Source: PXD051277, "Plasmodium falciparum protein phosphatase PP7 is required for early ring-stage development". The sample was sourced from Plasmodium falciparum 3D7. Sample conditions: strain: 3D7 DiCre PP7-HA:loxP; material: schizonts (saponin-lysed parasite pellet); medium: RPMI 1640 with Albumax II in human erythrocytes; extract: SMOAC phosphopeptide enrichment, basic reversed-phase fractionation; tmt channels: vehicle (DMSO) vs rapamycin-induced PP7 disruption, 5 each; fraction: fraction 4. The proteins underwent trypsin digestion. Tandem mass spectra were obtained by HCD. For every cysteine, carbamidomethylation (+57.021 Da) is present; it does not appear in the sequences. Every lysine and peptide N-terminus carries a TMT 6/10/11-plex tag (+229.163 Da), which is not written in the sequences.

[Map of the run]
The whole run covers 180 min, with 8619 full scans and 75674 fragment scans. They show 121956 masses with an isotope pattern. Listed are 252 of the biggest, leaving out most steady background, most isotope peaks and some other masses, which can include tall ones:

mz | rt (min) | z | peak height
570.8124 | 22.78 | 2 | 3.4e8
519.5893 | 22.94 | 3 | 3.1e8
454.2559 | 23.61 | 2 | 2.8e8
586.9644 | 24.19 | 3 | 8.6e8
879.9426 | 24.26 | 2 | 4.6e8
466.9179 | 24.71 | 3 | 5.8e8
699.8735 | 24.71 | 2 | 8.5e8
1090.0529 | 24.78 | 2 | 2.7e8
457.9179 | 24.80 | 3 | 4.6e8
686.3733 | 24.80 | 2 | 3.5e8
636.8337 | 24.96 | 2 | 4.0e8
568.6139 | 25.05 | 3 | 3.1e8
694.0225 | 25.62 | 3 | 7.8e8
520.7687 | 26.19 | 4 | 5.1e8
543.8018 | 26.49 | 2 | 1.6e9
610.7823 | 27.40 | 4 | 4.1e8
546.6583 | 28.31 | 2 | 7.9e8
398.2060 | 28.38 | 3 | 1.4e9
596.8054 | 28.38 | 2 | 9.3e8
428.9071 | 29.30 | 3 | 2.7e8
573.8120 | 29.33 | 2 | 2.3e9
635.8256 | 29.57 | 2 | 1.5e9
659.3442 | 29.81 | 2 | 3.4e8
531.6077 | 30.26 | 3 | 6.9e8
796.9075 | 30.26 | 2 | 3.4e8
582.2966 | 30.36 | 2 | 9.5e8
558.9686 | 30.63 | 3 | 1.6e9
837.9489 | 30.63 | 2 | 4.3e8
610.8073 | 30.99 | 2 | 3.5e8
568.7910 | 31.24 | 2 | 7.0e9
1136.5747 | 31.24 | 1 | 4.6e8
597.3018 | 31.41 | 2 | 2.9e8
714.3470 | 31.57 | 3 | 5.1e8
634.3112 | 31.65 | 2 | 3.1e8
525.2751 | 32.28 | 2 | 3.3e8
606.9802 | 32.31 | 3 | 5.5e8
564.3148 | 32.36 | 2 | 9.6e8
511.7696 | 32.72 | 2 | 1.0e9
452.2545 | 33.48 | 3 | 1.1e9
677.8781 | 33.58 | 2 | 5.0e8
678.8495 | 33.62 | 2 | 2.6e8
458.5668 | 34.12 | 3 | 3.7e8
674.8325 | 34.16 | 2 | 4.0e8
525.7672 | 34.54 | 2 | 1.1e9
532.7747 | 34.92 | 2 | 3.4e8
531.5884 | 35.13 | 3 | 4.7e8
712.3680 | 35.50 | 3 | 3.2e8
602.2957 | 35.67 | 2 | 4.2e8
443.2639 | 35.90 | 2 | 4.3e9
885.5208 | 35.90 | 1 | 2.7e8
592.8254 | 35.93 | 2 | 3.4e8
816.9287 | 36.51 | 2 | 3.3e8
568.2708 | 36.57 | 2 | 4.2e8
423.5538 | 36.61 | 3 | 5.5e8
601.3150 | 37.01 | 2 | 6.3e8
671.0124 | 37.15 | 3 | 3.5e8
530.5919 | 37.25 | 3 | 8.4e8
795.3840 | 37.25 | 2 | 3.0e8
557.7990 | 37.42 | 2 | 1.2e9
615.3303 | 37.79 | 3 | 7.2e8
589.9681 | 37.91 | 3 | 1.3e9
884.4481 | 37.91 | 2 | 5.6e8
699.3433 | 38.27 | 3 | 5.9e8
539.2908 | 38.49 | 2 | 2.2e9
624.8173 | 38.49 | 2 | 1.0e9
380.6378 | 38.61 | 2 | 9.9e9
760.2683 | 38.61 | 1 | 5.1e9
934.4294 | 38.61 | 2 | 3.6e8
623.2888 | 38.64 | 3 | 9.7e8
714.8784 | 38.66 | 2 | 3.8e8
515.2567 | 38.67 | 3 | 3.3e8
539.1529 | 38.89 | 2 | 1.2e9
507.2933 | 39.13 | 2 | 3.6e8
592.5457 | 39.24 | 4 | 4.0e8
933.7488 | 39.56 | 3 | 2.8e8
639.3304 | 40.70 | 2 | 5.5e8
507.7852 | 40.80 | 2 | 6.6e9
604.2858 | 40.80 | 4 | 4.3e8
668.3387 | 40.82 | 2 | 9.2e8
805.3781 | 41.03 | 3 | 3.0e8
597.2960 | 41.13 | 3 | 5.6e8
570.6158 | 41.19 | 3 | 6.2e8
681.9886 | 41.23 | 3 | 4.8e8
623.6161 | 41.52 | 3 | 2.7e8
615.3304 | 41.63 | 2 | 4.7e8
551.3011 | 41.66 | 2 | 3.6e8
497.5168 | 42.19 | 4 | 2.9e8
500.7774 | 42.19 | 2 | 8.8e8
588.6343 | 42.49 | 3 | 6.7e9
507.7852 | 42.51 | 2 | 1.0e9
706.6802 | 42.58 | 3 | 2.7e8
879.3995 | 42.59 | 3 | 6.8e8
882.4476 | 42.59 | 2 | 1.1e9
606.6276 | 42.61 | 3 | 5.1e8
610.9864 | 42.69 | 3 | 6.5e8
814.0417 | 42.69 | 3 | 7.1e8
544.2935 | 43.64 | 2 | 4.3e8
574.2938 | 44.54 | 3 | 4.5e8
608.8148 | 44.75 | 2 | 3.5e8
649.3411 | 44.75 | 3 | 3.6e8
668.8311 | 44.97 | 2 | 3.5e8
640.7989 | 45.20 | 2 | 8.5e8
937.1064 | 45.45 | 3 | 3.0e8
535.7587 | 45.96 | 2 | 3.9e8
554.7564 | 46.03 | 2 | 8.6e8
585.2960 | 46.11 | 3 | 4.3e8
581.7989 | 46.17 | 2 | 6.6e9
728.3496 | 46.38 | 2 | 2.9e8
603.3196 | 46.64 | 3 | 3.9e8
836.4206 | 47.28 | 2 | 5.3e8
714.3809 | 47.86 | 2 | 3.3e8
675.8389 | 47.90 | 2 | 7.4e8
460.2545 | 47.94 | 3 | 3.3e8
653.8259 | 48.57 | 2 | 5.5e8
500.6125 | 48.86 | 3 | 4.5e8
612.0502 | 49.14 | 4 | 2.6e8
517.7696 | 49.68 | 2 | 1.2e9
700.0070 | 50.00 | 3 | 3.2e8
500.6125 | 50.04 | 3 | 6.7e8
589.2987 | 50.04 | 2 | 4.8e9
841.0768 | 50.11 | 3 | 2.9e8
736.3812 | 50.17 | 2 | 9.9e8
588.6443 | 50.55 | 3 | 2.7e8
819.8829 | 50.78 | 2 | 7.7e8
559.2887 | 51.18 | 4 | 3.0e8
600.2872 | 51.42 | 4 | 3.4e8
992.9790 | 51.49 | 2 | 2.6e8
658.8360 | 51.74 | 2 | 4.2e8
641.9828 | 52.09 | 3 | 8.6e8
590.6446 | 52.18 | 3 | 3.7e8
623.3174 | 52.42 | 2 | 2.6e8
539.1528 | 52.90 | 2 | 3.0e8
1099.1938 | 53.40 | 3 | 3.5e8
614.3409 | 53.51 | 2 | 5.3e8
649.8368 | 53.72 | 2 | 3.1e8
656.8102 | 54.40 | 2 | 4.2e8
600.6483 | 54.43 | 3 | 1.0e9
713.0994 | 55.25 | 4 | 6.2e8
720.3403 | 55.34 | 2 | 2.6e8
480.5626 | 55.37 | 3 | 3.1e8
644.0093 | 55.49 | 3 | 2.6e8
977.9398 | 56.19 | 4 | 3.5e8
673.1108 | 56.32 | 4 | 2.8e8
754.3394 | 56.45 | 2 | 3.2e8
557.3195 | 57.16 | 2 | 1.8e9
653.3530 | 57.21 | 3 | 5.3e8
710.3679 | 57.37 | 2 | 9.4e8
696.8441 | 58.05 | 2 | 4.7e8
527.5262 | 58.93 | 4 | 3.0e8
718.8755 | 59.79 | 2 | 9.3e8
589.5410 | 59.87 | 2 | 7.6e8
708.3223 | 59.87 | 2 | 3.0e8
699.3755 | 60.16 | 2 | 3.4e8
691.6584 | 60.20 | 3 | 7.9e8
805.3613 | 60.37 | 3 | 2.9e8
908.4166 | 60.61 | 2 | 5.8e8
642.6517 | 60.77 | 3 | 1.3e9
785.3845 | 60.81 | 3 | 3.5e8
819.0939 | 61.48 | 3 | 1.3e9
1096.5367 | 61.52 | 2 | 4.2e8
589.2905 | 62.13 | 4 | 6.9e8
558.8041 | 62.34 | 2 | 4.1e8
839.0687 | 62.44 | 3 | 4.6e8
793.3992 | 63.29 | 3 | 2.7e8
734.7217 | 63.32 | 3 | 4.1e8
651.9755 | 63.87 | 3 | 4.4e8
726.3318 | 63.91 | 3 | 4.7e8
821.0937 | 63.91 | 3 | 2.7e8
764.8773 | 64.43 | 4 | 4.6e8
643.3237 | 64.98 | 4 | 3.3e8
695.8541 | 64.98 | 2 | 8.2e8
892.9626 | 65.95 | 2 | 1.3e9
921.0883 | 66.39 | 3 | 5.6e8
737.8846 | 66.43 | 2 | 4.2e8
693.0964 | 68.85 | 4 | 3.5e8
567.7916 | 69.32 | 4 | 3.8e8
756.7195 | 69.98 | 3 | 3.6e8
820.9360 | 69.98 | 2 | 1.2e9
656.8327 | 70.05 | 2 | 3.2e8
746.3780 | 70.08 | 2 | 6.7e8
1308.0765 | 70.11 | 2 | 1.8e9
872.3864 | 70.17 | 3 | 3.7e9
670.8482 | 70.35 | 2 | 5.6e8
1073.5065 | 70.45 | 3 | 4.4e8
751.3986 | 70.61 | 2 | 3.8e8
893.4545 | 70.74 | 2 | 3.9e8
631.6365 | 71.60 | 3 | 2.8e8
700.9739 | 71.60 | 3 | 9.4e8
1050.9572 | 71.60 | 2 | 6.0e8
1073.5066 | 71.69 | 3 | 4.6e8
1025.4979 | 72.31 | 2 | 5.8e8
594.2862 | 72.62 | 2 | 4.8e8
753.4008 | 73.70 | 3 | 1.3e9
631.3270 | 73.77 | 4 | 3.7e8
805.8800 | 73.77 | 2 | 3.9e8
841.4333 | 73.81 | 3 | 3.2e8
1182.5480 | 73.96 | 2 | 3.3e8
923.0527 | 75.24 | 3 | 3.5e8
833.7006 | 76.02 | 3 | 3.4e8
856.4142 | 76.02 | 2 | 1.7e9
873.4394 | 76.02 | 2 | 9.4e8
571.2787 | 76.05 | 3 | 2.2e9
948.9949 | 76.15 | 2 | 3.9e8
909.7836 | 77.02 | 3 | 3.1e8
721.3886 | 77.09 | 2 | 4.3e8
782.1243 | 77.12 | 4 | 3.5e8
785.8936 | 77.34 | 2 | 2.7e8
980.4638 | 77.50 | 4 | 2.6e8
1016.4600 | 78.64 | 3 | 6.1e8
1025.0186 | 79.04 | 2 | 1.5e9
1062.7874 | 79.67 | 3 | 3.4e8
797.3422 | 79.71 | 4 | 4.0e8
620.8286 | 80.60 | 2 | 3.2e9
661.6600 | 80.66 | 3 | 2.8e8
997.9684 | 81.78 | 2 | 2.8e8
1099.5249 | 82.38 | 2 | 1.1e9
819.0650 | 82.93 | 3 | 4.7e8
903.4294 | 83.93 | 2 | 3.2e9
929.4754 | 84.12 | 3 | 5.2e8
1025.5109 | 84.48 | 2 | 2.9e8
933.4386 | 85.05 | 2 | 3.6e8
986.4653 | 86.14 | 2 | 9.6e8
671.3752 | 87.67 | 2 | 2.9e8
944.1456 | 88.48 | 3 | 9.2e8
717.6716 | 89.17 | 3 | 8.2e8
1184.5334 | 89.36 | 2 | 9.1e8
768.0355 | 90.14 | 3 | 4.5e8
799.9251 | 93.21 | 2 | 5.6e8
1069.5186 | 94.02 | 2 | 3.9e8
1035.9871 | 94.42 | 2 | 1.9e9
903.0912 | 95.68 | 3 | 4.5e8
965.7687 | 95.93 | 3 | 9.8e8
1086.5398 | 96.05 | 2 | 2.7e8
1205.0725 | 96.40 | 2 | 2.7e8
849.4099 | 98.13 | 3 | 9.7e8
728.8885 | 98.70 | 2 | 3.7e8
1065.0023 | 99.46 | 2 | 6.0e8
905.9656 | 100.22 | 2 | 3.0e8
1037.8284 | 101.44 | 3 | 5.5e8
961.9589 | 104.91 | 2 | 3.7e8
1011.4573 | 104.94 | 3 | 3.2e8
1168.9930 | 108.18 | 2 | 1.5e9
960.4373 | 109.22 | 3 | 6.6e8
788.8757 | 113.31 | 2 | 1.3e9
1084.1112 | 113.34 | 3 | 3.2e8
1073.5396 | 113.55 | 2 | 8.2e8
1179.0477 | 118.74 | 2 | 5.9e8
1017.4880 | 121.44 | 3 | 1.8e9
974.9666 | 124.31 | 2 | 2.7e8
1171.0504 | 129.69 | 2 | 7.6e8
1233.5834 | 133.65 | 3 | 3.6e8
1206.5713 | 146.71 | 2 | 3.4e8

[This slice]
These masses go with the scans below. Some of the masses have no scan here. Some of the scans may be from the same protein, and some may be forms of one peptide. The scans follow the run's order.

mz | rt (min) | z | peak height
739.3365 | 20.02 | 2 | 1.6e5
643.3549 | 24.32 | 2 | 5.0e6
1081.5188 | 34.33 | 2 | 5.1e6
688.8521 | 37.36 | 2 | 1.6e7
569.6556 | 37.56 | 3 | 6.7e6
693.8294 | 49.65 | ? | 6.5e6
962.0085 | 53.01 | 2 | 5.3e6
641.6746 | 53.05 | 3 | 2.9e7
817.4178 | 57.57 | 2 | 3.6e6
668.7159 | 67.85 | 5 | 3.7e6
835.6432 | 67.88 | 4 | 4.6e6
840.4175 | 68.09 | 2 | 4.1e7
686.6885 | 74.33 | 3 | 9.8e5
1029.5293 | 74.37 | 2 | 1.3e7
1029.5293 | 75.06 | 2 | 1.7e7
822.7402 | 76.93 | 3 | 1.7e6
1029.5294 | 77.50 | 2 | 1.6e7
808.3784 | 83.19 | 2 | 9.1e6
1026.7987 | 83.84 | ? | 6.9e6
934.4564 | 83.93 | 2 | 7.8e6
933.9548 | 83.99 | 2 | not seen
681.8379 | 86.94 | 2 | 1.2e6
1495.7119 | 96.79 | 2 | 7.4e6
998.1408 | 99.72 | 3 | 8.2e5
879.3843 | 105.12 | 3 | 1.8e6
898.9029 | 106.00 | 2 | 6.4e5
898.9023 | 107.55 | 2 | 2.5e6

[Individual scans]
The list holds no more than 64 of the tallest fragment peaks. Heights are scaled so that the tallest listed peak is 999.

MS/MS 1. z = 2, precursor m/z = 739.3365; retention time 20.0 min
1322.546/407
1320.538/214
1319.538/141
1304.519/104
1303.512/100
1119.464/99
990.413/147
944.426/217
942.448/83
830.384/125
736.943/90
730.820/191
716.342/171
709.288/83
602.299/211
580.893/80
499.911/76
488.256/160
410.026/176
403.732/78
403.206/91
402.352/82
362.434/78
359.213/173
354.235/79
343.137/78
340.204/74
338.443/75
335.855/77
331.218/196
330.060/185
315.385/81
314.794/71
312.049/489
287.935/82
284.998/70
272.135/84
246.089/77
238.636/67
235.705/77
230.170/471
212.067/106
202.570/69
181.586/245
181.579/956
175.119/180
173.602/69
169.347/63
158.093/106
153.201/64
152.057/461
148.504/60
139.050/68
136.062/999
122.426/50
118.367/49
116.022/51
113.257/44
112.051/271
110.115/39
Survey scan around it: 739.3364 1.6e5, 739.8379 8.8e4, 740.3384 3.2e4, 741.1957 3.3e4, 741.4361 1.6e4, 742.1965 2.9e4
Annotated peaks: 175.12 y1, 403.21 y3, 990.41 y8, 1119.46 y9, 359.21 b1, 488.26 b2, 602.30 b3, 716.34 b4, 830.38 b5, 944.43 b6, 158.09 y1-NH3, 272.14 y2-NH3, 331.22 a1, 730.82 precursor-NH3^2+, 343.14 internal NNN, 230.17 whole tag
Peptide: EENNNNMNNR (confident, 99%)
Protein: Uncharacterized protein (PF3D7_1036900, A0A143ZYL5)

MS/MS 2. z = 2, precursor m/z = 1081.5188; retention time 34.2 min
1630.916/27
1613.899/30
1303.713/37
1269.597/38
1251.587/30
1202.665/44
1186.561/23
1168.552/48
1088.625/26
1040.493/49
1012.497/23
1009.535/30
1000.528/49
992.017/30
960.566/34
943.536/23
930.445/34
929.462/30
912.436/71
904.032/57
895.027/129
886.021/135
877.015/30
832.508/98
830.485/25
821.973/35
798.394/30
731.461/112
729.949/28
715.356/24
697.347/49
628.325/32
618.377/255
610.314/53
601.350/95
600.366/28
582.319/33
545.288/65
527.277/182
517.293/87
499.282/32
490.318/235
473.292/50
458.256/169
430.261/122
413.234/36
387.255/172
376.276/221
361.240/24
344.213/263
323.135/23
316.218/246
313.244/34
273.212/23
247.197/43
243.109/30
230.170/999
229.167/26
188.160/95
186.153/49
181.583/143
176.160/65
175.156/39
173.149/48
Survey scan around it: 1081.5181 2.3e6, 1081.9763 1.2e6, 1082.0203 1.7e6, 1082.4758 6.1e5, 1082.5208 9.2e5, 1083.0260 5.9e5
Annotated peaks: 376.28 y1, 490.32 y2, 618.38 y3, 731.46 y4, 832.51 y5, 960.57 y6, 1088.63 y7, 1202.67 y8, 1303.71 y9, 344.21 b1, 458.26 b2, 545.29 b3, 473.29 y2-NH3, 600.37 y3-H2O, 601.35 y3-NH3, 943.54 y6-NH3, 527.28 b3-H2O, 628.33 b4-CH4SO, 316.22 a1, 430.26 a2, 517.29 a3, 243.11 internal NQ, 230.17 whole tag
Peptide: NNSM[+15.9949]S[+79.9663]TNQQTIQNK (likely, 80%); alternatively NNS[+79.9663]M[+15.9949]STNQQTIQNK (unlikely, 15%)
Localization is not certain.
Protein: Uncharacterized protein (PF3D7_1036900, A0A143ZYL5)

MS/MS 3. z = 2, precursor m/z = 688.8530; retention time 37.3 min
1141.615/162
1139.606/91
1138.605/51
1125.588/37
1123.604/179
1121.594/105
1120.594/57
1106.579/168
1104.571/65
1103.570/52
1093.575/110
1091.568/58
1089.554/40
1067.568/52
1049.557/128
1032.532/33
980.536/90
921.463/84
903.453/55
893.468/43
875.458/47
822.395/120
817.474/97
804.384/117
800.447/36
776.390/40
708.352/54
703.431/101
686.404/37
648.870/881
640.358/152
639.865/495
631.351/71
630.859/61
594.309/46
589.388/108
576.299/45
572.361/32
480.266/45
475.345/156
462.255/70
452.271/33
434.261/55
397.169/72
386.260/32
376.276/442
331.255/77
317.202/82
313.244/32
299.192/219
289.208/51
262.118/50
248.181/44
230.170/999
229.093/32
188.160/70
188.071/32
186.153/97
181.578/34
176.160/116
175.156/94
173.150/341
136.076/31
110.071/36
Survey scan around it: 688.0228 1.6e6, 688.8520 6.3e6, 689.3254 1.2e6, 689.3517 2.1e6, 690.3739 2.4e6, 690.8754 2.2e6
Annotated peaks: 376.28 y1, 475.35 y2, 589.39 y3, 703.43 y4, 817.47 y5, 980.54 y6, 397.17 b1, 572.36 y3-NH3, 686.40 y4-NH3, 800.45 y5-NH3, 462.26 b2-H3PO4, 576.30 b3-H3PO4, 804.38 b5-H3PO4, 903.45 b6-H3PO4, 639.87 precursor-H3PO4^2+, 136.08 imm. Y, 230.17 whole tag
Peptide: S[+79.9663]YNNNVK (confident, 99%)
Protein: Serine/threonine protein kinase (PF3D7_1443000, Q8IL41)

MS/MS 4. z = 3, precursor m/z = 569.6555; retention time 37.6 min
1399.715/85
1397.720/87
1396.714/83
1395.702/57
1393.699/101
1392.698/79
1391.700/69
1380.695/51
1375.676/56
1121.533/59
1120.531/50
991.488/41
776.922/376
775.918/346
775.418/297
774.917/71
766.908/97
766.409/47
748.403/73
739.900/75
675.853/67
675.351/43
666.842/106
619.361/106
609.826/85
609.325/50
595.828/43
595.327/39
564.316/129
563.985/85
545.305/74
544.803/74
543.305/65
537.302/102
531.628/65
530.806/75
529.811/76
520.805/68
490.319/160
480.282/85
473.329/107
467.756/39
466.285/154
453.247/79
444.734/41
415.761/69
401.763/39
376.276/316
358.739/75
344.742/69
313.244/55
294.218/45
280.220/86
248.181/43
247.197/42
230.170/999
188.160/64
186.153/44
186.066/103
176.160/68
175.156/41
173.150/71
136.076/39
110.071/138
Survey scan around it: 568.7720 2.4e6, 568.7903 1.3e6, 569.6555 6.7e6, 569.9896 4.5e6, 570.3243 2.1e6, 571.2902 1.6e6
Annotated peaks: 376.28 y1, 490.32 y2, 619.36 y3, 748.40 y4, 991.49 y6, 358.74 b2^2+, 480.28 b4^2+, 544.80 b5^2+, 609.33 b6^2+, 563.99 precursor-NH3^3+, 230.17 whole tag, 545.31 b5^2+ 13C, 564.32 precursor-NH3^3+ 13C
Peptide: EKDQEENK (probable, 85%); alternatively EENKEENK (unlikely, 10%)
The fragments do not clearly separate these candidates.
Protein: Zinc finger protein, putative (PF3D7_0602000, C6KSM0)

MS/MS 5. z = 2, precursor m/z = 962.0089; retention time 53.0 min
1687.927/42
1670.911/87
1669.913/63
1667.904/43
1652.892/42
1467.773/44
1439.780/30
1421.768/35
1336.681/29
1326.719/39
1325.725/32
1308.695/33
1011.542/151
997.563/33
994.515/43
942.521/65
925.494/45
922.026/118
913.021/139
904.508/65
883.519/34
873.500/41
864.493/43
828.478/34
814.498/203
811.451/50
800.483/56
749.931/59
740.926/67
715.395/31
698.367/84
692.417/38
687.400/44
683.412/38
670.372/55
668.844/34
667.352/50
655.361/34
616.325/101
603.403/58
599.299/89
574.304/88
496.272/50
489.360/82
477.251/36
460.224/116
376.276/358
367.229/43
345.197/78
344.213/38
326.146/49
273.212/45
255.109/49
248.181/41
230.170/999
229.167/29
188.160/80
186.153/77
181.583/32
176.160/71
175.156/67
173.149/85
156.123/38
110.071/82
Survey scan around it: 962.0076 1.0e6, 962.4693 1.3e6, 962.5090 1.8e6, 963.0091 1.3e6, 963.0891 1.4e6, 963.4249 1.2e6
Annotated peaks: 376.28 y1, 489.36 y2, 603.40 y3, 814.50 y5, 345.20 b1, 460.22 b2, 616.33 b3, 715.40 b4, 828.48 b5, 942.52 b6, 883.52 y6-H3PO4, 997.56 y7-H3PO4, 683.41 y10-H3PO4^2+, 740.93 y11-H3PO4^2+, 599.30 b3-NH3, 698.37 b4-NH3, 811.45 b5-NH3, 925.49 b6-NH3, 1011.54 b7-H3PO4, 1336.68 b10-H3PO4, 668.84 b10-H3PO4^2+, 687.40 a4, 800.48 a5, 913.02 precursor-H3PO4^2+, 326.15 internal PNN, 230.17 whole tag
Peptide: DDRVINS[+79.9663]PNNIK (confident, 99%)
Protein: Serine/threonine protein kinase (PF3D7_1443000, Q8IL41)

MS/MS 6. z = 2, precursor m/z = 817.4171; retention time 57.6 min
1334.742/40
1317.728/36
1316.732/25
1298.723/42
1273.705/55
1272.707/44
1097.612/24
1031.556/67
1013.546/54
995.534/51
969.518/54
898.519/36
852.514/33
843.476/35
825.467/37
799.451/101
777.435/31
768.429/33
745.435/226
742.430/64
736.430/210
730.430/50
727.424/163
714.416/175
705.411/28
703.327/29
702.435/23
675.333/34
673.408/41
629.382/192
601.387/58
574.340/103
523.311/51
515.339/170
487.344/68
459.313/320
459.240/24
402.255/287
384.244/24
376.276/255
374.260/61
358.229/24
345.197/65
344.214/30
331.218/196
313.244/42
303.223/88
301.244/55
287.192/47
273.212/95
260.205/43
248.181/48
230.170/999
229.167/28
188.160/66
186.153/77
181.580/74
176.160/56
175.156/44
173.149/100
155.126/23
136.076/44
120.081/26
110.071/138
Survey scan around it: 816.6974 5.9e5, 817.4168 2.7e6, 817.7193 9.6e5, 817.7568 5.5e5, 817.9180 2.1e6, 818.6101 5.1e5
Annotated peaks: 376.28 y1, 523.31 y2, 331.22 b1, 402.26 b2, 515.34 b3, 629.38 b4, 730.43 b5, 459.31 y2-CH4SO, 574.34 y3-CH4SO, 673.41 y4-CH4SO, 384.24 b2-H2O, 799.45 b6-H3PO4, 898.52 b7-H3PO4, 1013.55 b8-H3PO4, 303.22 a1, 374.26 a2, 487.34 a3, 601.39 a4, 702.44 a5, 768.43 precursor-H3PO4^2+, 230.17 whole tag
Peptide: TALNTS[+79.9663]VDM[+15.9949]K (confident, 98%)
Protein: Uncharacterized protein (PF3D7_1036900, A0A143ZYL5)

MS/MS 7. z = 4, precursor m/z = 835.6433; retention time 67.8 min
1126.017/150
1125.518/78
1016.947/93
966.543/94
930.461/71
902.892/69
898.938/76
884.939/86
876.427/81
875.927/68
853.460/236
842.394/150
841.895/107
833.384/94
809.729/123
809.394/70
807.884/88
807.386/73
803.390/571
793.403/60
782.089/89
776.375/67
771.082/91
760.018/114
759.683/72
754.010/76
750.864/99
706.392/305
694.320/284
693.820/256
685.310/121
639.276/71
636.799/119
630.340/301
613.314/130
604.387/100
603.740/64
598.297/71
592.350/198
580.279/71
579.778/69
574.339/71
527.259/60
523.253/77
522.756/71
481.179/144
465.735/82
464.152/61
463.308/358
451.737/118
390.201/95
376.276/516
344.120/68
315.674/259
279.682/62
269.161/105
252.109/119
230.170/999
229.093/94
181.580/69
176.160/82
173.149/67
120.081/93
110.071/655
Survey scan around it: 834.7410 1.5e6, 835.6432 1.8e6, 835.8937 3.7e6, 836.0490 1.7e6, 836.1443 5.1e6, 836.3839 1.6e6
Annotated peaks: 376.28 y1, 463.31 y2, 592.35 y3, 706.39 y4, 853.46 y5, 966.54 y6, 630.34 b3, 315.67 b3^2+, 793.40 b4, 930.46 b5, 465.74 b5^2+, 522.76 b6^2+, 579.78 b7^2+, 636.80 b8^2+, 693.82 b9^2+, 807.39 b11^2+, 574.34 y3-H2O, 613.31 b3-NH3, 776.38 b4-NH3, 685.31 b9-NH3^2+, 841.90 b12-H3PO4^2+, 229.09 internal NN, 252.11 internal HN, 344.12 internal NND, 481.18 internal HNND, 110.07 imm. H, 120.08 imm. F, 230.17 whole tag, 580.28 b7^2+ 13C, 694.32 b9^2+ 13C, 807.88 b11^2+ 13C, 842.39 b12-H3PO4^2+ 13C
Peptide: REDYHNNNNINS[+79.9663]IHNNDLFNESK (confident, 99%)
Protein: Uncharacterized protein (PF3D7_1036900, A0A143ZYL5)

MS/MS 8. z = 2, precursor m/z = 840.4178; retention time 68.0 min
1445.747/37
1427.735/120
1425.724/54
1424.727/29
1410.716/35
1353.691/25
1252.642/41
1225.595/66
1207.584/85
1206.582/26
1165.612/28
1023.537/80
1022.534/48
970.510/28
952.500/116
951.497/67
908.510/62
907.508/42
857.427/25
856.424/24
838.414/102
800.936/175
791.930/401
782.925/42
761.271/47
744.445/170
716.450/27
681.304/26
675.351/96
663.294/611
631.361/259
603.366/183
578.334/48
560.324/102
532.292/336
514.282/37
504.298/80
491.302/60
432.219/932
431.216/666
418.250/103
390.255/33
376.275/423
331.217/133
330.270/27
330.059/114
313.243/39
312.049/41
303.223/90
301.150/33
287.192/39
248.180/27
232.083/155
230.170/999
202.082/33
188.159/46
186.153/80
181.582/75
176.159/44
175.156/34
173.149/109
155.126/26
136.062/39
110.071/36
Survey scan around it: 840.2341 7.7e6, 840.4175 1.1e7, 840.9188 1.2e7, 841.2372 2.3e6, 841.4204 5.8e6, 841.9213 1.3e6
Annotated peaks: 376.28 y1, 491.30 y2, 331.22 b1, 418.25 b2, 532.29 b3, 631.36 b4, 744.45 b5, 907.51 b6, 1022.53 b7, 560.32 y3-H3PO4, 675.35 y4-H3PO4, 838.41 y5-H3PO4, 951.50 y6-H3PO4, 514.28 b3-H2O, 1206.58 b9-H3PO4, 303.22 a1, 390.26 a2, 504.30 a3, 603.37 a4, 716.45 a5, 301.15 internal SNV, 230.17 whole tag
Peptide: TSNVLYDS[+79.9663]DK (confident, 99%)
Protein: Serine/threonine protein kinase (PF3D7_1443000, Q8IL41)

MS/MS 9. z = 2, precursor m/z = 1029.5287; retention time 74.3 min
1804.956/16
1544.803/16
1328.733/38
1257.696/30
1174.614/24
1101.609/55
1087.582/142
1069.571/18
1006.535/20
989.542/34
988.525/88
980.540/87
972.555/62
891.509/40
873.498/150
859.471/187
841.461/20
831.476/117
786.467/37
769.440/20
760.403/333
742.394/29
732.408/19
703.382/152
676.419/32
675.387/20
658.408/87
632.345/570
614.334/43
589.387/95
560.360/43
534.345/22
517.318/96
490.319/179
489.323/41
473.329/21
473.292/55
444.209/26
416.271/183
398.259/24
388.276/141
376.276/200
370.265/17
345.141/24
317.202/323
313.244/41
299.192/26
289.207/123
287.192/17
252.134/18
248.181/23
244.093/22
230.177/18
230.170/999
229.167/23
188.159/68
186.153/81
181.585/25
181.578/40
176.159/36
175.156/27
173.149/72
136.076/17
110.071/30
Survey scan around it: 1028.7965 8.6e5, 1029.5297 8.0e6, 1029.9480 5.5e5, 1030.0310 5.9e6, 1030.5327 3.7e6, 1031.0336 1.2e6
Annotated peaks: 376.28 y1, 490.32 y2, 589.39 y3, 317.20 b1, 416.27 b2, 517.32 b3, 632.35 b4, 703.38 b5, 760.40 b6, 859.47 b7, 972.56 b8, 1087.58 b9, 1174.61 b10, 473.29 y2-NH3, 658.41 y4-H3PO4, 786.47 y5-H3PO4, 873.50 y6-H3PO4, 988.53 y7-H3PO4, 1101.61 y8-H3PO4, 1257.70 y10-H3PO4, 1328.73 y11-H3PO4, 1544.80 y13-H3PO4, 398.26 b2-H2O, 614.33 b4-H2O, 742.39 b6-H2O, 841.46 b7-H2O, 1069.57 b9-H2O, 289.21 a1, 388.28 a2, 489.32 a3, 675.39 a5, 732.41 a6, 831.48 a7, 980.54 precursor-H3PO4^2+, 244.09 internal DAG, 345.14 internal TDAG, 444.21 internal IDSQ, 230.17 whole tag
Peptide: SVTDAGVIDSQS[+79.9663]VNK (probable, 90%); alternatively SVTDAGVIDS[+79.9663]QSVNK (unlikely, 10%)
Localization is not certain.
Protein: Uncharacterized protein (PF3D7_1036900, A0A143ZYL5)

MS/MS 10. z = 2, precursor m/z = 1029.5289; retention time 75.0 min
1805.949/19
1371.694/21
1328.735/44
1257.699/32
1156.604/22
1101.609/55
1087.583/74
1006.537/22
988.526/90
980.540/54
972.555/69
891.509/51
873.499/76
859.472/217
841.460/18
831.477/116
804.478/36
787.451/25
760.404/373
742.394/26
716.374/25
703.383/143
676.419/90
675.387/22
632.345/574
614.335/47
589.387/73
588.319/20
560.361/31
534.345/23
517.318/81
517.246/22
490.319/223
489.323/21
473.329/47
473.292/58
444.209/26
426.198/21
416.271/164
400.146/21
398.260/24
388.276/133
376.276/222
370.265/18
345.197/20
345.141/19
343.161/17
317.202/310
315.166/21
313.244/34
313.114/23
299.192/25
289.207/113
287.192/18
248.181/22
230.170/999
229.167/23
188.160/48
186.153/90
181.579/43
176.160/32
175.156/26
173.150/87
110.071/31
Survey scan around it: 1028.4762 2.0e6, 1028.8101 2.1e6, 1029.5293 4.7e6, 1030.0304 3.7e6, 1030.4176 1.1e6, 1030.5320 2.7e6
Same precursor as scan 9. A modification may sit on another residue here, which would move the fragments between the two sites. Shared peaks include that scan's b5, b6, b7, b8, b9, y1, y2 and y3.
Annotated peaks: 376.28 y1, 490.32 y2, 589.39 y3, 676.42 y4, 804.48 y5, 317.20 b1, 416.27 b2, 517.32 b3, 632.35 b4, 703.38 b5, 760.40 b6, 859.47 b7, 972.56 b8, 1087.58 b9, 473.29 y2-NH3, 787.45 y5-NH3, 873.50 y6-H3PO4, 988.53 y7-H3PO4, 1101.61 y8-H3PO4, 1257.70 y10-H3PO4, 1328.74 y11-H3PO4, 398.26 b2-H2O, 614.34 b4-H2O, 742.39 b6-H2O, 841.46 b7-H2O, 1156.60 b10-H3PO4, 1371.69 b12-H3PO4, 289.21 a1, 388.28 a2, 489.32 a3, 675.39 a5, 831.48 a7, 980.54 precursor-H3PO4^2+, 315.17 internal QSV, 343.16 internal DAGV, 345.14 internal TDAG, 230.17 whole tag
Peptide: SVTDAGVIDS[+79.9663]QSVNK (confident, 99%)
Protein: Uncharacterized protein (PF3D7_1036900, A0A143ZYL5)

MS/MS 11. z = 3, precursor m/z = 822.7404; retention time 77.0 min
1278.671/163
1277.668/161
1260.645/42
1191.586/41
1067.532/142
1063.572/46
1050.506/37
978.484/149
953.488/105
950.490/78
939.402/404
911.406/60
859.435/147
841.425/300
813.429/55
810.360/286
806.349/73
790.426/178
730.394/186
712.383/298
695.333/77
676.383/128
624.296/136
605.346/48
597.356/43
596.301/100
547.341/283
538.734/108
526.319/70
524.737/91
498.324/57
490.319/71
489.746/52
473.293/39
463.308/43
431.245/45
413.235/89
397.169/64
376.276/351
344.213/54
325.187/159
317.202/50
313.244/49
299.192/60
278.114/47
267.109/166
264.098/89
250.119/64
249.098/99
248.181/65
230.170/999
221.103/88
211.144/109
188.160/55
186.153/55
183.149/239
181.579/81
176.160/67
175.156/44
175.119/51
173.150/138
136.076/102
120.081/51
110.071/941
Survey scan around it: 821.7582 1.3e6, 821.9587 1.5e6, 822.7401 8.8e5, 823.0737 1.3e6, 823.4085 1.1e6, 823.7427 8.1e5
Annotated peaks: 376.28 y1, 490.32 y2, 547.34 y3, 676.38 y4, 790.43 y5, 953.49 y6, 1067.53 y7, 1277.67 y9, 397.17 b1, 624.30 b3, 695.33 b4, 810.36 b5, 939.40 b6, 538.73 b7^2+, 473.29 y2-NH3, 1050.51 y7-NH3, 1260.65 y9-NH3, 413.24 b2-H3PO4, 526.32 b3-H3PO4, 597.36 b4-H3PO4, 712.38 b5-H3PO4, 841.43 b6-H3PO4, 978.48 b7-H3PO4, 489.75 b7-H3PO4^2+, 596.30 a3, 911.41 a6, 183.15 internal IP-CO, 211.14 internal IP, 249.10 internal EH-H2O, 250.12 internal NY-CO, 267.11 internal EH, 278.11 internal NY, 325.19 internal PIN, 110.07 imm. H, 136.08 imm. Y, 230.17 whole tag, 1278.67 y9 13C
Peptide: S[+79.9663]NIADEHIPINYNEGNK (confident, 99%)
Protein: rRNA (Adenosine-2'-O-)-methyltransferase, putative (PF3D7_1429400, Q8ILH0)

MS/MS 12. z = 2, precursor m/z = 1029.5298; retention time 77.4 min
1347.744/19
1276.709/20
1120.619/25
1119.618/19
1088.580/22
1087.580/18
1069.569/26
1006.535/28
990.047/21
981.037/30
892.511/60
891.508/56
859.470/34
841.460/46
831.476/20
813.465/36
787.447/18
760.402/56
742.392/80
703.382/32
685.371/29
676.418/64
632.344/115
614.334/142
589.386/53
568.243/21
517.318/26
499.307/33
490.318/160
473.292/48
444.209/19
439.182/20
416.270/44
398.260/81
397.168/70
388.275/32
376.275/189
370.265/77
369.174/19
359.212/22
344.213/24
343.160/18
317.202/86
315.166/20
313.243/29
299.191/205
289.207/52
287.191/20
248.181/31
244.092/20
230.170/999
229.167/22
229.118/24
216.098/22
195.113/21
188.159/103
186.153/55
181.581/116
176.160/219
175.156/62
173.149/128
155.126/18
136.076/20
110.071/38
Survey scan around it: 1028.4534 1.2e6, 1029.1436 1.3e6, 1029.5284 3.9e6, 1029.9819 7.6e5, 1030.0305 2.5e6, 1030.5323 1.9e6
Annotated peaks: 376.28 y1, 490.32 y2, 589.39 y3, 676.42 y4, 891.51 y6, 1006.54 y7, 1119.62 y8, 317.20 b1, 416.27 b2, 473.29 y2-NH3, 787.45 y5-NH3, 398.26 b2-H2O, 499.31 b3-H3PO4, 614.33 b4-H3PO4, 685.37 b5-H3PO4, 742.39 b6-H3PO4, 841.46 b7-H3PO4, 1069.57 b9-H3PO4, 289.21 a1, 388.28 a2, 244.09 internal DAG, 315.17 internal QSV, 343.16 internal DAGV, 444.21 internal IDSQ, 230.17 whole tag, 892.51 y6 13C, 1120.62 y8 13C
Peptide: SVT[+79.9663]DAGVIDSQSVNK (possible, 40%); alternatively S[+79.9663]VTDAGVIDSQSVNK (unlikely, 30%); alternatively SVTDAGVIDS[+79.9663]QSVNK (unlikely, 30%)
Localization is not certain.
Protein: Uncharacterized protein (PF3D7_1036900, A0A143ZYL5)

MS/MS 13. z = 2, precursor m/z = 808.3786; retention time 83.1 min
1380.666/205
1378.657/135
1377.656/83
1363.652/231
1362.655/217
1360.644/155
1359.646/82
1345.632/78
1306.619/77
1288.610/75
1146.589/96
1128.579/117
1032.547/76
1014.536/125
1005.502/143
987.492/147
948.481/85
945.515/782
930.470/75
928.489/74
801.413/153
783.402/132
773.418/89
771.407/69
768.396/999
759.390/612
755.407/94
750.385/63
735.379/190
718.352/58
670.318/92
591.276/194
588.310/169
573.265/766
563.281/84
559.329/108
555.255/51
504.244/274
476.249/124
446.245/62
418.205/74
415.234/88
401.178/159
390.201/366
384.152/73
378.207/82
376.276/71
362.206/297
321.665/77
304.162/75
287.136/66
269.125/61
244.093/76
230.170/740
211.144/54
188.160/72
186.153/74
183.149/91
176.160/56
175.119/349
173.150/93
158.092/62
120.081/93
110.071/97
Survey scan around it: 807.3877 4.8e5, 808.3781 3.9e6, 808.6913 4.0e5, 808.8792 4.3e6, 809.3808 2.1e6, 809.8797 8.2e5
Annotated peaks: 175.12 y1, 304.16 y2, 418.21 y3, 588.31 y5, 735.38 y6, 945.52 y8, 390.20 b1, 504.24 b2, 158.09 y1-NH3, 287.14 y2-NH3, 401.18 y3-NH3, 718.35 y6-NH3, 928.49 y8-NH3, 1014.54 y9-H3PO4, 1128.58 y10-H3PO4, 573.27 b3-H3PO4, 670.32 b4-H3PO4, 783.40 b5-H3PO4, 930.47 b6-H3PO4, 987.49 b7-H3PO4, 362.21 a1, 476.25 a2, 759.39 precursor-H3PO4^2+, 183.15 internal PI-CO, 211.14 internal PI, 244.09 internal NE, 415.23 internal PIFG, 120.08 imm. F, 230.17 whole tag
Peptide: CNS[+79.9663]PIFGINER (confident, 99%)
Protein: Serine/threonine protein kinase (PF3D7_1443000, Q8IL41)

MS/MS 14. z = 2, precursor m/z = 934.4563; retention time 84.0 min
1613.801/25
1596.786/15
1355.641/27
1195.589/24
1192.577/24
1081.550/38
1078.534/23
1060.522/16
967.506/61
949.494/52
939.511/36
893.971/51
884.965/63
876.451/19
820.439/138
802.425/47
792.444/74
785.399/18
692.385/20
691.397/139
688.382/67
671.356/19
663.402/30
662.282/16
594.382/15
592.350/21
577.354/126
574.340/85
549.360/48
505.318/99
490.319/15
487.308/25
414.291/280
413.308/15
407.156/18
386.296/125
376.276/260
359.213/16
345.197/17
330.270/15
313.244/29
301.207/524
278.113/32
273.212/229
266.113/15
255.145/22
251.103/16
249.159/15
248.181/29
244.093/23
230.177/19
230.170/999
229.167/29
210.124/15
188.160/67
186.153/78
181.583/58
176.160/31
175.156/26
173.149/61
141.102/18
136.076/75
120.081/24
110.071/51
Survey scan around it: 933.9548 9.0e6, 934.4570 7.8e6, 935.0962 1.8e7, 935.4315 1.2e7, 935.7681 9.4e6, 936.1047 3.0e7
Annotated peaks: 376.28 y1, 505.32 y2, 301.21 b1, 414.29 b2, 577.35 b3, 691.40 b4, 820.44 b5, 967.51 b6, 1081.55 b7, 1195.59 b8, 487.31 y2-H2O, 574.34 y3-H3PO4, 688.38 y4-H3PO4, 1078.53 y7-H3PO4, 1192.58 y8-H3PO4, 1355.64 y9-H3PO4, 802.43 b5-H2O, 949.49 b6-H2O, 273.21 a1, 386.30 a2, 549.36 a3, 663.40 a4, 792.44 a5, 939.51 a6, 884.97 precursor-H3PO4^2+, 244.09 internal NE, 278.11 internal YN, 407.16 internal YNE, 120.08 imm. F, 136.08 imm. Y, 230.17 whole tag
Peptide: AIYNEFNNS[+79.9663]EK with an M+1 precursor (probable, 90%)
Protein: Serine/threonine protein kinase (PF3D7_1443000, Q8IL41)

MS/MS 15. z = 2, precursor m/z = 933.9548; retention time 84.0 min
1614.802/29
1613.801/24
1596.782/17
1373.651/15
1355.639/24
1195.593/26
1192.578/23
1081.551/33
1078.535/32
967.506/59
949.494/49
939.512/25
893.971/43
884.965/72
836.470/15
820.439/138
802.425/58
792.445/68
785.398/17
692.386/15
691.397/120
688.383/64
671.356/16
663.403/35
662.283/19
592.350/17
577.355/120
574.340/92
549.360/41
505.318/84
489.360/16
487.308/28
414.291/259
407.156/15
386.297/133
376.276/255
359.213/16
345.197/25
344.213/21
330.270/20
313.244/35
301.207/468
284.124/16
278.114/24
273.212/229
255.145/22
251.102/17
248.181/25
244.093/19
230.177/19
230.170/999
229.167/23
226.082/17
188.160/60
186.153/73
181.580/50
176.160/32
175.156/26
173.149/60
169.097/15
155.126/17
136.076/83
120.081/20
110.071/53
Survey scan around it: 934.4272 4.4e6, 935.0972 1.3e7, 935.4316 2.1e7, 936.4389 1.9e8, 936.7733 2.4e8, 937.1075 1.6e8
Annotated peaks: 376.28 y1, 505.32 y2, 301.21 b1, 414.29 b2, 577.36 b3, 691.40 b4, 820.44 b5, 967.51 b6, 1081.55 b7, 1195.59 b8, 487.31 y2-H2O, 574.34 y3-H3PO4, 688.38 y4-H3PO4, 1078.54 y7-H3PO4, 1192.58 y8-H3PO4, 1355.64 y9-H3PO4, 802.43 b5-H2O, 949.49 b6-H2O, 273.21 a1, 386.30 a2, 549.36 a3, 663.40 a4, 792.45 a5, 939.51 a6, 884.97 precursor-H3PO4^2+, 226.08 internal NE-H2O, 244.09 internal NE, 278.11 internal YN, 407.16 internal YNE, 120.08 imm. F, 136.08 imm. Y, 230.17 whole tag
Peptide: AIYNEFNNS[+79.9663]EK (confident, 99%)
Protein: Serine/threonine protein kinase (PF3D7_1443000, Q8IL41)

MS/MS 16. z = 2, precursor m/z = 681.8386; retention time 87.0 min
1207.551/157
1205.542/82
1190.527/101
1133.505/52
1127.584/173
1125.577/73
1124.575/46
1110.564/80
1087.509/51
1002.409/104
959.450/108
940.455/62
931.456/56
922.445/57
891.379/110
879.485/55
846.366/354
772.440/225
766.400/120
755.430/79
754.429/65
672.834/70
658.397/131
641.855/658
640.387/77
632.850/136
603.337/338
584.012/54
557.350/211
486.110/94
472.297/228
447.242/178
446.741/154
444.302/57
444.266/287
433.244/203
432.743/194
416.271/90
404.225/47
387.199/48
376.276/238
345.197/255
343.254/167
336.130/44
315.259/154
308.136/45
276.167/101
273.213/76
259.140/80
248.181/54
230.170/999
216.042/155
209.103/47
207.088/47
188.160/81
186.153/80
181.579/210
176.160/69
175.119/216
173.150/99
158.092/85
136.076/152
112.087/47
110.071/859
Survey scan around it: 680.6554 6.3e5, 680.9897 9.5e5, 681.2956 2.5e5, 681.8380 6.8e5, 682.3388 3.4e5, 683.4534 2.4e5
Annotated peaks: 175.12 y1, 276.17 y2, 404.23 y3, 891.38 y6, 343.25 b1, 472.30 b2, 603.34 b3, 846.37 b4, 959.45 b5, 1087.51 b6, 158.09 y1-NH3, 259.14 y2-NH3, 387.20 y3-NH3, 1002.41 y7-H2O, 315.26 a1, 444.30 a2, 931.46 a5, 632.85 precursor-H3PO4^2+, 672.83 precursor-H2O^2+, 112.09 imm. R-NH3, 136.08 imm. Y, 216.04 imm. Y(ph), 230.17 whole tag
Peptide: LEMY[+79.9663]IQTR (confident, 99%)
Protein: Serine/threonine protein kinase (PF3D7_1443000, Q8IL41)

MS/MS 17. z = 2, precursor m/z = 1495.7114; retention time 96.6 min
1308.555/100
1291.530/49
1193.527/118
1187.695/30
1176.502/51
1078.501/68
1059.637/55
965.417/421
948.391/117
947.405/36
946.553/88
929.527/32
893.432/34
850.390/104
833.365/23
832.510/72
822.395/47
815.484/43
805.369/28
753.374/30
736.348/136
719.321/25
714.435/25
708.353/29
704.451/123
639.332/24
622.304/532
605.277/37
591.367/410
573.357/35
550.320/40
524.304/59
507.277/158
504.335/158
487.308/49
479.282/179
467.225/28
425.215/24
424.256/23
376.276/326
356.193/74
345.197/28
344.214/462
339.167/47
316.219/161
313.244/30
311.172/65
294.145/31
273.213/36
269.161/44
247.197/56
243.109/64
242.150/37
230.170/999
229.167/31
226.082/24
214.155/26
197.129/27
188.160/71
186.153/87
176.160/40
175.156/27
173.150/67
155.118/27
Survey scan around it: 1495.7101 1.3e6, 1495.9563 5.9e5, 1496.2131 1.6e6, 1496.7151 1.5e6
Annotated peaks: 376.28 y1, 504.34 y2, 591.37 y3, 704.45 y4, 832.51 y5, 946.55 y6, 1059.64 y7, 1187.70 y8, 344.21 b1, 507.28 b2, 622.30 b3, 736.35 b4, 850.39 b5, 965.42 b6, 1078.50 b7, 1193.53 b8, 1308.56 b9, 487.31 y2-NH3, 573.36 y3-H2O, 815.48 y5-NH3, 929.53 y6-NH3, 605.28 b3-NH3, 719.32 b4-NH3, 833.37 b5-NH3, 947.41 b6-H2O, 948.39 b6-NH3, 1176.50 b8-NH3, 1291.53 b9-NH3, 316.22 a1, 479.28 a2, 708.35 a4, 822.40 a5, 214.16 internal IQ-CO, 242.15 internal IQ, 243.11 internal NQ, 356.19 internal QLN, 230.17 whole tag
Peptide: NYDNNDLDDTNS[+79.9663]IQLNQISQK (possible, 60%); alternatively NYDNNDLDDT[+79.9663]NSIQLNQISQK (possible, 40%)
Localization is not certain.
Protein: Uncharacterized protein (PF3D7_1036900, A0A143ZYL5)

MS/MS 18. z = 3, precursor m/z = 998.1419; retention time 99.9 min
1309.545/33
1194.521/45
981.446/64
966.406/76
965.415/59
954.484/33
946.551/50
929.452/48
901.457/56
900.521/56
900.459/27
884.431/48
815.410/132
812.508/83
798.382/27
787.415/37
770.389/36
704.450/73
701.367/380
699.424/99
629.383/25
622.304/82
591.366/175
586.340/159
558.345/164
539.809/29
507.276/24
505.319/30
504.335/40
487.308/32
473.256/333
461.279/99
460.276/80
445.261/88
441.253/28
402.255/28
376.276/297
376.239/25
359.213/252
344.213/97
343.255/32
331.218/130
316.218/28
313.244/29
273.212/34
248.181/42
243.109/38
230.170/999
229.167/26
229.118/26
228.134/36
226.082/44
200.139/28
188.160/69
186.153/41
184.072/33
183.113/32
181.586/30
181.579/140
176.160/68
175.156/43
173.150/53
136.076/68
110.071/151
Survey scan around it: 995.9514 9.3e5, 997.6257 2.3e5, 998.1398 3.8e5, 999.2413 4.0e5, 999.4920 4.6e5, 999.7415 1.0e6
Annotated peaks: 376.28 y1, 504.34 y2, 591.37 y3, 704.45 y4, 946.55 y6, 344.21 b1, 507.28 b2, 622.30 b3, 966.41 b6, 1194.52 b8, 1309.55 b9, 487.31 y2-NH3, 316.22 a1, 136.08 imm. Y, 230.17 whole tag
Peptide: NYDNN[+0.9840]DLDDT[+79.9663]NSIQLNQISQK with an M+1 precursor (unlikely, 35%); alternatively NYDN[+0.9840]NDLDDT[+79.9663]NSIQLNQISQK with an M+1 precursor (unlikely, 30%); alternatively NYDNNDLDDTNS[+79.9663]IQLNQISQK with an M+2 precursor (unlikely, 10%); alternatively NYDNNDLDDT[+79.9663]NSIQLNQISQK with an M+2 precursor (unlikely, 5%)
Protein: Uncharacterized protein (PF3D7_1036900, A0A143ZYL5)

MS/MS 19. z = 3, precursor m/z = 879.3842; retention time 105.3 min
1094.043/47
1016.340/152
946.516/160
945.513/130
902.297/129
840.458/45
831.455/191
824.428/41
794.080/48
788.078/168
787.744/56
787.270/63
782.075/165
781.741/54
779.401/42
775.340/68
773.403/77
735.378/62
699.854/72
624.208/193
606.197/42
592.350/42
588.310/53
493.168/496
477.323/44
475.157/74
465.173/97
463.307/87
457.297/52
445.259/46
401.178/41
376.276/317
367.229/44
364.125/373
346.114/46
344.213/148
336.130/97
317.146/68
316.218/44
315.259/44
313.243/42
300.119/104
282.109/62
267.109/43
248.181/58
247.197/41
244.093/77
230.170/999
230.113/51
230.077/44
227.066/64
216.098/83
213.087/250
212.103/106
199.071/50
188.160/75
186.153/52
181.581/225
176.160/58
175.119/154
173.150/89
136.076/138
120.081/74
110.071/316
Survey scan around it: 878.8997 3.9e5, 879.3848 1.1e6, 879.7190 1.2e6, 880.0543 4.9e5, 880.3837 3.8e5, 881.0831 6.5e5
Against scan 13, the neutral mass is about 1020.39 Da heavier. Shared peaks include scan 13's y1, y5, y6 and y8.
Annotated peaks: 175.12 y1, 588.31 y5, 735.38 y6, 945.51 y8, 344.21 b1, 445.26 b2, 401.18 y3-NH3, 316.22 a1, 120.08 imm. F, 230.17 whole tag
Peptide: NTS[+79.9663]S[+79.9663]NKCNS[+79.9663]PIFGINER (likely, 75%)
Protein: Serine/threonine protein kinase (PF3D7_1443000, Q8IL41), if the peptide is right

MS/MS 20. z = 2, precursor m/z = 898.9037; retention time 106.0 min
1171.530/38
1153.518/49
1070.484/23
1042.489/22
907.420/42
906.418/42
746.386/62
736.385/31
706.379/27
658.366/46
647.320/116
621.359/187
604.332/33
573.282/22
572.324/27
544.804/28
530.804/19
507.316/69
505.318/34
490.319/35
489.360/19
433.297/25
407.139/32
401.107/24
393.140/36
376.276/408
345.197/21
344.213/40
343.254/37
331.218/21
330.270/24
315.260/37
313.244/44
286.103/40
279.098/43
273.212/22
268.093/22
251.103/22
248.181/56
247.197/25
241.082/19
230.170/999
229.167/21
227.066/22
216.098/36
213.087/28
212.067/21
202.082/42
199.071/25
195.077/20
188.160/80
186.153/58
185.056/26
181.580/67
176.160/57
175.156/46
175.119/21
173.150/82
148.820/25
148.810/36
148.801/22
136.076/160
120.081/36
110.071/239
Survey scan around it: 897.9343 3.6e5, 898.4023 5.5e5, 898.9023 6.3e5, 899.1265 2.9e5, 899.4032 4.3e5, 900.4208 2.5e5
Annotated peaks: 401.11 y3, 331.22 b1, 647.32 b4, 746.39 b5, 906.42 b6, 216.10 y2-H2O, 136.08 imm. Y, 230.17 whole tag, 907.42 b6 13C
Peptide: TSNDVCYTLIS[+79.9663]NT (likely, 65%); alternatively TSNDVCYTLISNT[+79.9663] (unlikely, 15%); alternatively TSNDVCYT[+79.9663]LISNT (unlikely, 5%)
Localization is not certain.
Protein: Palmitoyltransferase (PF3D7_0303400, O97224)

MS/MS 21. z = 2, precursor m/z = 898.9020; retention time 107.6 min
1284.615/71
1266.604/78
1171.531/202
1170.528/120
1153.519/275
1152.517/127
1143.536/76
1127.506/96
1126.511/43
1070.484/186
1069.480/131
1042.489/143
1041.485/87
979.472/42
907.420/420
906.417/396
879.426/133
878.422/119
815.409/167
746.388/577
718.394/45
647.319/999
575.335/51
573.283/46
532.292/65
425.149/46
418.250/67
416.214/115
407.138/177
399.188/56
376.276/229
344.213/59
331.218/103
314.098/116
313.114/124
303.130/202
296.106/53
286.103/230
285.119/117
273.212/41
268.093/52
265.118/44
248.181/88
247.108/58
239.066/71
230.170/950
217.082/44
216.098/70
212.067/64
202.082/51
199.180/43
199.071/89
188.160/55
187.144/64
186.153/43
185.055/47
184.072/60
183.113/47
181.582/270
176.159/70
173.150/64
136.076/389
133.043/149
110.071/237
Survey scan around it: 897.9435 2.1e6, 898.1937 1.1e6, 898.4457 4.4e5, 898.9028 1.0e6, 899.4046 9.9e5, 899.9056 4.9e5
Annotated peaks: 331.22 b1, 418.25 b2, 532.29 b3, 647.32 b4, 746.39 b5, 906.42 b6, 1069.48 b7, 1170.53 b8, 216.10 y2-H2O, 217.08 y2-NH3, 303.13 y3-H3PO4, 416.21 y4-H3PO4, 1152.52 b8-H2O, 718.39 a5, 878.42 a6, 1041.49 a7, 407.14 internal CYT-H2O, 425.15 internal CYT, 133.04 imm. C(cam), 136.08 imm. Y, 230.17 whole tag, 879.43 a6 13C, 907.42 b6 13C
Peptide: TSNDVCYTLIS[+79.9663]NT (probable, 95%)
Protein: Palmitoyltransferase (PF3D7_0303400, O97224)

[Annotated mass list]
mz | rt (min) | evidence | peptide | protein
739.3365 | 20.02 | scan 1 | EENNNNMNNR | Uncharacterized protein (A0A143ZYL5)
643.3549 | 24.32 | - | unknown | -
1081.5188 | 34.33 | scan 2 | NNSM[+15.9949]S[+79.9663]TNQQTIQNK (site uncertain) | Uncharacterized protein (A0A143ZYL5)
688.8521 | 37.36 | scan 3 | S[+79.9663]YNNNVK | Serine/threonine protein kinase (Q8IL41)
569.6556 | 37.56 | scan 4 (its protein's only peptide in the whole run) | EKDQEENK | Zinc finger protein, putative (C6KSM0) (rests on one peptide)
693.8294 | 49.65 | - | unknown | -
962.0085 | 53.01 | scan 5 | DDRVINS[+79.9663]PNNIK | Serine/threonine protein kinase (Q8IL41)
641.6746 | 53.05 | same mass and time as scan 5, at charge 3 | DDRVINS[+79.9663]PNNIK | Serine/threonine protein kinase (Q8IL41)
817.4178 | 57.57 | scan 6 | TALNTS[+79.9663]VDM[+15.9949]K | Uncharacterized protein (A0A143ZYL5)
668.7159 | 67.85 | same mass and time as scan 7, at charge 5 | REDYHNNNNINS[+79.9663]IHNNDLFNESK | Uncharacterized protein (A0A143ZYL5)
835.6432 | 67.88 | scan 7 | REDYHNNNNINS[+79.9663]IHNNDLFNESK | Uncharacterized protein (A0A143ZYL5)
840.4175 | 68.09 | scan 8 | TSNVLYDS[+79.9663]DK | Serine/threonine protein kinase (Q8IL41)
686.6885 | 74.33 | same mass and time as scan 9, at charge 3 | SVTDAGVIDSQS[+79.9663]VNK (site uncertain) | Uncharacterized protein (A0A143ZYL5)
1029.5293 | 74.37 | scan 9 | SVTDAGVIDSQS[+79.9663]VNK (site uncertain) | Uncharacterized protein (A0A143ZYL5)
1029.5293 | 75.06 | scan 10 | SVTDAGVIDS[+79.9663]QSVNK | Uncharacterized protein (A0A143ZYL5)
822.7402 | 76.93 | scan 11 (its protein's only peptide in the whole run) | S[+79.9663]NIADEHIPINYNEGNK | rRNA (Adenosine-2'-O-)-methyltransferase, putative (Q8ILH0) (rests on one peptide)
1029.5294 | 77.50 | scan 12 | SVT[+79.9663]DAGVIDSQSVNK (site uncertain) | Uncharacterized protein (A0A143ZYL5)
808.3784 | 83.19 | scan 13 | CNS[+79.9663]PIFGINER | Serine/threonine protein kinase (Q8IL41)
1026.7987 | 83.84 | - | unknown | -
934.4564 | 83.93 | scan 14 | AIYNEFNNS[+79.9663]EK with an M+1 precursor | Serine/threonine protein kinase (Q8IL41)
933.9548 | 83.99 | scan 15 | AIYNEFNNS[+79.9663]EK | Serine/threonine protein kinase (Q8IL41)
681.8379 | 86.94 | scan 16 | LEMY[+79.9663]IQTR | Serine/threonine protein kinase (Q8IL41)
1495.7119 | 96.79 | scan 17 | NYDNNDLDDTNS[+79.9663]IQLNQISQK (site uncertain) | Uncharacterized protein (A0A143ZYL5)
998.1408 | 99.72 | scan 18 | NYDNN[+0.9840]DLDDT[+79.9663]NSIQLNQISQK with an M+1 precursor (modification uncertain) | Uncharacterized protein (A0A143ZYL5)
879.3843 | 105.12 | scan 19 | NTS[+79.9663]S[+79.9663]NKCNS[+79.9663]PIFGINER (uncertain) | Serine/threonine protein kinase (Q8IL41), if the peptide is right
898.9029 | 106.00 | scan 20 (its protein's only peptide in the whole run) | TSNDVCYTLIS[+79.9663]NT (site uncertain) | Palmitoyltransferase (O97224) (rests on one peptide)
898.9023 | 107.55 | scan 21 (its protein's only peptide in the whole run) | TSNDVCYTLIS[+79.9663]NT | Palmitoyltransferase (O97224) (rests on one peptide)

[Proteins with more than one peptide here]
- Scans 1, 2, 6, 7, 9, 10, 12, 17 and 18: 6 peptides of Uncharacterized protein (PF3D7_1036900, A0A143ZYL5). These scans cover residues 689-703, 800-809, 947-956, 985-1007, 1111-1131 and 1452-1465 of its 1681 residues.
- Scans 3, 5, 8, 13, 14, 15 and 16: 6 peptides of Serine/threonine protein kinase (PF3D7_1443000, Q8IL41). These scans cover residues 354-364, 405-416, 546-556, 980-996 and 1057-1064 of its 1268 residues. Scan 19 may belong here too.